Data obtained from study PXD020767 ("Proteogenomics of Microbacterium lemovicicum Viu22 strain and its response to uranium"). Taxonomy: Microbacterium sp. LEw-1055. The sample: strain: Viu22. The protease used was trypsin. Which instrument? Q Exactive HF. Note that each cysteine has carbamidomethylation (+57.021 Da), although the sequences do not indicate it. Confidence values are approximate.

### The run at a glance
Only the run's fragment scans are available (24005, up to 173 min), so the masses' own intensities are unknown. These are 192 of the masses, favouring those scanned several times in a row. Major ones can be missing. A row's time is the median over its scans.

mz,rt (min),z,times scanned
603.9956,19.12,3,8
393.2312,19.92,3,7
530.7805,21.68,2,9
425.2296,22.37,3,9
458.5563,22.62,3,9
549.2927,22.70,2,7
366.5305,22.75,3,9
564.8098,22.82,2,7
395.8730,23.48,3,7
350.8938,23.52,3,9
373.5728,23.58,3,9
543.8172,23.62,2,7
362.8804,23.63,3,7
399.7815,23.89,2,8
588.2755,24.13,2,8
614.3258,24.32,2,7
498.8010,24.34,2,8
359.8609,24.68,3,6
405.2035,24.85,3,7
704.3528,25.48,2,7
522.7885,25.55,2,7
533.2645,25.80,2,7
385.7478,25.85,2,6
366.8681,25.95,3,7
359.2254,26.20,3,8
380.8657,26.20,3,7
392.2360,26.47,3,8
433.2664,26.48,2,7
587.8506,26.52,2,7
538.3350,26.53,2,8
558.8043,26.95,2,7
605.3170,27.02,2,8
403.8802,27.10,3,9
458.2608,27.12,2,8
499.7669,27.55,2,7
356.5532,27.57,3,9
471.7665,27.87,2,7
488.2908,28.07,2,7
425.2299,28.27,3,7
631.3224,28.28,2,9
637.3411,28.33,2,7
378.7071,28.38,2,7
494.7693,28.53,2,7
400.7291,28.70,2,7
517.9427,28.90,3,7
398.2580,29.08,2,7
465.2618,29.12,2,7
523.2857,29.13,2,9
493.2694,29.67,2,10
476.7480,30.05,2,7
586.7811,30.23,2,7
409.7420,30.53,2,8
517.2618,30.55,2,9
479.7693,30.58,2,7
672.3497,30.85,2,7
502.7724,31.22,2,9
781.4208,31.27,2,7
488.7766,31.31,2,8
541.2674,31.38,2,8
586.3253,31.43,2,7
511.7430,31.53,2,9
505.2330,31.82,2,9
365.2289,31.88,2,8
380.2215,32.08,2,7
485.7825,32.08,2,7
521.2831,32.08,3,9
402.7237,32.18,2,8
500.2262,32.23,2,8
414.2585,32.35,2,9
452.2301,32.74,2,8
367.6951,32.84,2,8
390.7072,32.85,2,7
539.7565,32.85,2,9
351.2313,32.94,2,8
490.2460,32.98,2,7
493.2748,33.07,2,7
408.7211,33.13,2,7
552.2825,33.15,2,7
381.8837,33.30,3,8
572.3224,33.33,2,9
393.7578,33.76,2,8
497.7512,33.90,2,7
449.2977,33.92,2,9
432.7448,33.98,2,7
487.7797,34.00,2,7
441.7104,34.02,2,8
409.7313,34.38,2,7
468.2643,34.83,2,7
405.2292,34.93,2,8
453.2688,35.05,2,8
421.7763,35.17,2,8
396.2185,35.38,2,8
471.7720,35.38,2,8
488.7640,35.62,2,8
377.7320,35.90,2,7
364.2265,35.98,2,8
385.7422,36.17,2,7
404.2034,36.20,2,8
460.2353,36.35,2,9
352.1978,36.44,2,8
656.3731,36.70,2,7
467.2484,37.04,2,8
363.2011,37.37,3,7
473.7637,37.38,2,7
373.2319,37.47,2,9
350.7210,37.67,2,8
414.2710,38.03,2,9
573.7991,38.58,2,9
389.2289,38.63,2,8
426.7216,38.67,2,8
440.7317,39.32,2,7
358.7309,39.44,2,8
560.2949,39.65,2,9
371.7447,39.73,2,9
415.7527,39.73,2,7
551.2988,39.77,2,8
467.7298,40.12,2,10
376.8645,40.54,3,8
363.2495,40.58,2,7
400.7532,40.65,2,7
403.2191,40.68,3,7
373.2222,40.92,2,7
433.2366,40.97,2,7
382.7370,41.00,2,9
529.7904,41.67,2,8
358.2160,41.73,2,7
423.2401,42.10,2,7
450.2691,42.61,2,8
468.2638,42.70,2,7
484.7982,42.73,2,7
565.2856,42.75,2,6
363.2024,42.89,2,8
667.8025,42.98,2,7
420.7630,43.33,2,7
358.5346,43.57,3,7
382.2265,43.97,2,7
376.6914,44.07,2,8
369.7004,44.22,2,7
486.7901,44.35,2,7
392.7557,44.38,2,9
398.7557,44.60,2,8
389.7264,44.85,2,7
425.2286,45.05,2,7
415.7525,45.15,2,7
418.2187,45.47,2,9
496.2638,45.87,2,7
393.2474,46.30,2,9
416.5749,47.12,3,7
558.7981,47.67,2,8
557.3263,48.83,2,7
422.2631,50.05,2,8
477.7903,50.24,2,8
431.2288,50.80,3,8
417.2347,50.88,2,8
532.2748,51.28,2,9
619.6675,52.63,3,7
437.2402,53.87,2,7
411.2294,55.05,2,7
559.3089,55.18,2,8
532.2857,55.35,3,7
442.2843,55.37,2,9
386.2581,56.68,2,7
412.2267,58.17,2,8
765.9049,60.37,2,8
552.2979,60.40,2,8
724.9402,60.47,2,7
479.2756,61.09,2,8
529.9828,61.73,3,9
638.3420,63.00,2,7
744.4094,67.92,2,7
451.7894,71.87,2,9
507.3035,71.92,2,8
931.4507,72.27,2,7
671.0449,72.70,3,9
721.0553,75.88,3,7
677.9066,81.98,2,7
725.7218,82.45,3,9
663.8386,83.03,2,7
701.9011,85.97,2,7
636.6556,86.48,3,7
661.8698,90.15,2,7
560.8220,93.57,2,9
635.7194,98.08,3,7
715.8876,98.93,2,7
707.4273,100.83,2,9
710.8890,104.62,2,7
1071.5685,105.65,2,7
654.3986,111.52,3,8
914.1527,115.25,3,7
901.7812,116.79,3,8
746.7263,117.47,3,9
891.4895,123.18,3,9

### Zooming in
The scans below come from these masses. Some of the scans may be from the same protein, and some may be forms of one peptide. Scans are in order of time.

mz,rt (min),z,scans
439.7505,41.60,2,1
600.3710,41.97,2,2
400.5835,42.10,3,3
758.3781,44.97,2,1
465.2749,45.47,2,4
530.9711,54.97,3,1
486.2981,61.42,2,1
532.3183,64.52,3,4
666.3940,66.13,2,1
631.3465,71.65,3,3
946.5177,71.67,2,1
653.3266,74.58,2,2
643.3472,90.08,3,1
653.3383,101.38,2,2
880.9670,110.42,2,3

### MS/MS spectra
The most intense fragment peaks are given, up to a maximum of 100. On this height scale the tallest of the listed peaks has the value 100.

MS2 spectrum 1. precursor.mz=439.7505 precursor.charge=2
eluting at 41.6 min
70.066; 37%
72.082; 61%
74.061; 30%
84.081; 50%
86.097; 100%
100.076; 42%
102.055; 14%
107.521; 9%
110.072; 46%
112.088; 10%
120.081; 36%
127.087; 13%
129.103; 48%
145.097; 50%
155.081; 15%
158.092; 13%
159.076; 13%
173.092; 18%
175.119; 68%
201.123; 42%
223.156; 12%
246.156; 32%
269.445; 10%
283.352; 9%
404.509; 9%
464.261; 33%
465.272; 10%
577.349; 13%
Fragment ions: nothing assigned
Interpretation: unassigned

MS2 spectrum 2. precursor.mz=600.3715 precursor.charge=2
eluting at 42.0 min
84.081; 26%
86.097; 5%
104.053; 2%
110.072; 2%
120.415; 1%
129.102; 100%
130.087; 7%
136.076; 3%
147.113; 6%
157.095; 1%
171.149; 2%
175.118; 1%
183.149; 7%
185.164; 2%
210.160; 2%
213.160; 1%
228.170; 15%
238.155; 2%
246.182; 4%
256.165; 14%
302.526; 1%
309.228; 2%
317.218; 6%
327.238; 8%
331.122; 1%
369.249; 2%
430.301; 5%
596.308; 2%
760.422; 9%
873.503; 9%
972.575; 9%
Fragment ions:
mz,ion
147.113,y1
246.182,y2
317.218,y3
430.301,y4
760.422,y8
873.503,y9
972.575,y10
228.170,b2
327.238,b3
129.102,y1-H2O
130.087,y1-NH3
210.160,b2-H2O
309.228,b3-H2O
331.122,internal-GTGD
84.081,K-NH3 immonium
86.097,L/I immonium
Interpretation: VKVLGTGDIAVK (99%)

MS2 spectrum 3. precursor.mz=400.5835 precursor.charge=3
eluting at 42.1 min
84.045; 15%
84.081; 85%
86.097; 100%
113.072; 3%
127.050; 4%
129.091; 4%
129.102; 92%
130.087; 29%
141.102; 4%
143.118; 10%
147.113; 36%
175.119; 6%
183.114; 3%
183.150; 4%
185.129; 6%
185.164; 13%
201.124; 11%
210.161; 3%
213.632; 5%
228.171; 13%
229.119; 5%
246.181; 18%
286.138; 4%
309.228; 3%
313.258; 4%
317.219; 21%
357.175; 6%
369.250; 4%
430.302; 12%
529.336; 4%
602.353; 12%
The same neutral mass as scan 2, at another charge and at about the same time. The peaks in common include scan 2's b2, y1, y2, y3 and y4.
Fragment ions:
mz,ion
147.113,y1
246.181,y2
317.219,y3
430.302,y4
602.353,y6
228.171,b2
129.102,y1-H2O
130.087,y1-NH3
210.161,b2-H2O
309.228,b3-H2O
185.129,internal-IA
201.124,internal-DI-CO
229.119,internal-DI
286.138,internal-GDI
357.175,internal-GDIA
84.081,K-NH3 immonium
86.097,L/I immonium
Interpretation: VKVLGTGDIAVK (99%)

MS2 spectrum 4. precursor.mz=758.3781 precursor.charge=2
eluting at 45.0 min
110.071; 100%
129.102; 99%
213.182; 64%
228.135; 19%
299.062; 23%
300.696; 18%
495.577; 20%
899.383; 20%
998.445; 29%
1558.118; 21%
Fragment ions:
mz,ion
899.383,y8
998.445,y9
Interpretation: KEFIVDSSSNFSR (60%)

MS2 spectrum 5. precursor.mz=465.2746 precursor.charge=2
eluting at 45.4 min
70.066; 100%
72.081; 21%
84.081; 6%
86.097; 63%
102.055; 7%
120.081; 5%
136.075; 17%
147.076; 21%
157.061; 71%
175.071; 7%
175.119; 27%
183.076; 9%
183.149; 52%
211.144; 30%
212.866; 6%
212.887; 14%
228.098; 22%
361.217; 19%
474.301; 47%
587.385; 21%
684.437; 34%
Fragment ions:
mz,ion
175.119,y1
361.217,y3
474.301,y4
587.385,y5
684.437,y6
175.071,b2
157.061,b2-H2O
228.098,b3-H2O
147.076,a2
183.149,internal-PL-CO
211.144,internal-PL
70.066,P immonium
72.081,V immonium
86.097,L/I immonium
Interpretation: SSAPLLSVR (90%)

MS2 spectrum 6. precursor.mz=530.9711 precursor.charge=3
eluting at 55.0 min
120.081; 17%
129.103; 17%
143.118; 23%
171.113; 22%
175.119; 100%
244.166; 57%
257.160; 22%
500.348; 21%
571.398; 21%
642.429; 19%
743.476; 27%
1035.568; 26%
Fragment ions:
mz,ion
175.119,y1
500.348,y4
571.398,y5
642.429,y6
743.476,y7
1035.568,y9
171.113,b2
257.160,y2-NH3
143.118,a2
Interpretation: LGGATRYETAALIVR (99%)

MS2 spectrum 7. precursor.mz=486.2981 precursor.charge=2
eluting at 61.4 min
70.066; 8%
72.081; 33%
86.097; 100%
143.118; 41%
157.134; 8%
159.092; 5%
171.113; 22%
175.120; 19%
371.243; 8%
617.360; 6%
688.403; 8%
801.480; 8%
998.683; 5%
Fragment ions:
mz,ion
175.120,y1
617.360,y5
688.403,y6
801.480,y7
171.113,b2
143.118,a2
72.081,V immonium
86.097,L/I immonium
Interpretation: AVLAELVTR (99%)

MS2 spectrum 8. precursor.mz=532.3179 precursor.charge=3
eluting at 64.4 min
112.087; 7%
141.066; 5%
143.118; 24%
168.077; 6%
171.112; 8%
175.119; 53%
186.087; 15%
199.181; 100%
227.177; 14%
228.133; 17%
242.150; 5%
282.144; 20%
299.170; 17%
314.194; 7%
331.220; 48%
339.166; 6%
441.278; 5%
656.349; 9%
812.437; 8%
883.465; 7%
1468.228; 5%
Fragment ions: nothing assigned
Interpretation: unknown

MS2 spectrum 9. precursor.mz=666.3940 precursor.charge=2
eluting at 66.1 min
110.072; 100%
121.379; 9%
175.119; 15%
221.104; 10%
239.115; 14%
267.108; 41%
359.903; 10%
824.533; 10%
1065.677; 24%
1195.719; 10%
Fragment ions:
mz,ion
175.119,y1
824.533,y7
1065.677,y10
267.108,b2
239.115,a2
110.072,H immonium
Interpretation: HEGALQLPVVIR (90%)

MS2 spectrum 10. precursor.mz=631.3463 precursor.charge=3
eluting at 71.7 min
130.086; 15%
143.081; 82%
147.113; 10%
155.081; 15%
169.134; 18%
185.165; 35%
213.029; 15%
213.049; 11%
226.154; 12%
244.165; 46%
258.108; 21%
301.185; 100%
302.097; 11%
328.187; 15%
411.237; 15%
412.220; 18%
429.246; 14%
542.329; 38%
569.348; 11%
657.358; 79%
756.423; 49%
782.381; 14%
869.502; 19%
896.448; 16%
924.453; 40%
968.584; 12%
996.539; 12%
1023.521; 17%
Fragment ions:
mz,ion
147.113,y1
244.165,y2
301.185,y3
429.246,y4
542.329,y5
657.358,y6
756.423,y7
869.502,y8
968.584,y9
143.081,b2
258.108,b3
924.453,b10
1023.521,b11
130.086,y1-NH3
226.154,y2-H2O
411.237,y4-H2O
412.220,y4-NH3
155.081,internal-GP
302.097,internal-ADD
328.187,internal-LVD
Interpretation: AADDAGRPVAVLVDLQGPK (99%)

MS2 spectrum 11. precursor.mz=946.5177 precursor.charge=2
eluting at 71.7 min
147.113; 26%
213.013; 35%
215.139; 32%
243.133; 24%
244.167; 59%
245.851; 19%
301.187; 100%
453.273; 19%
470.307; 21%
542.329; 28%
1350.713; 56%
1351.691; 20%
Same neutral mass as scan 10, in a different charge state and at about the same time. Recurring here: that scan's y1, y2, y3 and y5.
Fragment ions:
mz,ion
147.113,y1
244.167,y2
301.187,y3
542.329,y5
1350.713,b14
Interpretation: AADDAGRPVAVLVDLQGPK (60%)

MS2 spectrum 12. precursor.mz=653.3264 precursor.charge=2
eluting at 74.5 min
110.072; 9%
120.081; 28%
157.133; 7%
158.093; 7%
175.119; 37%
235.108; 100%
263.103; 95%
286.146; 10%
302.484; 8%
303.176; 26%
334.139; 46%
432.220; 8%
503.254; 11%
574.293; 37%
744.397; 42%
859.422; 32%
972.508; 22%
Fragment ions:
mz,ion
175.119,y1
303.176,y2
432.220,y3
503.254,y4
574.293,y5
744.397,y7
859.422,y8
972.508,y9
263.103,b2
334.139,b3
158.093,y1-NH3
235.108,a2
120.081,F immonium
Interpretation: DFALDGIAAEQR (99%)

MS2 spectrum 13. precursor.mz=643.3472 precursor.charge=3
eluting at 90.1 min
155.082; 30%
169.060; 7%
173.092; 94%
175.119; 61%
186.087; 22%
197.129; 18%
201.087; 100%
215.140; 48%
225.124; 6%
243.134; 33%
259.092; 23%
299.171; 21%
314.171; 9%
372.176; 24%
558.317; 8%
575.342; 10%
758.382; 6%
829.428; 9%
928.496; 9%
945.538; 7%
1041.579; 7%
Fragment ions:
mz,ion
175.119,y1
575.342,y4
945.538,y8
201.087,b2
314.171,b3
558.317,y4-NH3
829.428,y7-NH3
928.496,y8-NH3
1041.579,y9-NH3
173.092,a2
186.087,internal-GQ
215.140,internal-EI-CO
225.124,internal-EI-H2O
243.134,internal-EI
259.092,internal-EE
299.171,internal-LGQ
372.176,internal-EIE
Interpretation: AEIEELGQLVAAEPFRR (90%)

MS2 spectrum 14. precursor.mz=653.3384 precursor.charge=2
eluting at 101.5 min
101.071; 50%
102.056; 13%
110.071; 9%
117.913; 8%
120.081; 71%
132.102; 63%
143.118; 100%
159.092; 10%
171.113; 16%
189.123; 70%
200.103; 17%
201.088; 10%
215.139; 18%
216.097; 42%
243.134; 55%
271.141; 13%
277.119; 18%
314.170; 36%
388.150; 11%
Fragment ions:
mz,ion
132.102,y1
189.123,y2
243.134,b2
314.170,b3
171.113,y2-H2O
215.139,a2
200.103,internal-AQ
201.088,internal-EA
216.097,internal-SQ
271.141,internal-AAQ
277.119,internal-FE
101.071,Q immonium
102.056,E immonium
120.081,F immonium
Interpretation: LEAAQFESQLGI (90%)

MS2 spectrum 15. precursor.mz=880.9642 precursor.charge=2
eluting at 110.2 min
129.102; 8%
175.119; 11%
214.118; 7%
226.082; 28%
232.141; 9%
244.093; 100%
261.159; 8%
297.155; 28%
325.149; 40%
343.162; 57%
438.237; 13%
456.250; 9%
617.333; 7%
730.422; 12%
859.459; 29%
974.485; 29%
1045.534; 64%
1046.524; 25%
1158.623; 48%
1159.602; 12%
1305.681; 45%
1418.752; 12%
Fragment ions:
mz,ion
175.119,y1
232.141,y2
617.333,y6
730.422,y7
859.459,y8
974.485,y9
1045.534,y10
1158.623,y11
1305.681,y12
1418.752,y13
244.093,b2
343.162,b3
456.250,b4
226.082,b2-H2O
325.149,b3-H2O
438.237,b4-H2O
214.118,internal-NV
261.159,internal-LF
Interpretation: ENVLFIADEIQSGLGR (99%)

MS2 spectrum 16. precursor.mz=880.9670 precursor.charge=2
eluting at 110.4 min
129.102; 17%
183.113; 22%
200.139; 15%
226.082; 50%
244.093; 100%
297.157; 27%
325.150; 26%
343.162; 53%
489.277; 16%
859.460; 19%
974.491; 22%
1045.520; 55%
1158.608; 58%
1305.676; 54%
Same precursor as scan 15 and at about the same time. Shared peaks include scan 15's b2, b3, y8, y9, y10, y11 and y12.
Fragment ions:
mz,ion
489.277,y5
859.460,y8
974.491,y9
1045.520,y10
1158.608,y11
1305.676,y12
244.093,b2
343.162,b3
226.082,b2-H2O
325.150,b3-H2O
Interpretation: ENVLFIADEIQSGLGR (99%)

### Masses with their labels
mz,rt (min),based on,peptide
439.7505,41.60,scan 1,not assigned
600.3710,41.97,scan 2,VKVLGTGDIAVK
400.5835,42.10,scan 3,VKVLGTGDIAVK
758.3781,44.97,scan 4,KEFIVDSSSNFSR (uncertain)
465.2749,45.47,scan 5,SSAPLLSVR
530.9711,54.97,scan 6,LGGATRYETAALIVR
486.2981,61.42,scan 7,AVLAELVTR
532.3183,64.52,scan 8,not assigned
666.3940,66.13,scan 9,HEGALQLPVVIR
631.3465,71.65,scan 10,AADDAGRPVAVLVDLQGPK
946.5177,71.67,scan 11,AADDAGRPVAVLVDLQGPK (uncertain)
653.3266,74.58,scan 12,DFALDGIAAEQR
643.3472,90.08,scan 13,AEIEELGQLVAAEPFRR
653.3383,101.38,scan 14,LEAAQFESQLGI
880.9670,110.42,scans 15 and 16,ENVLFIADEIQSGLGR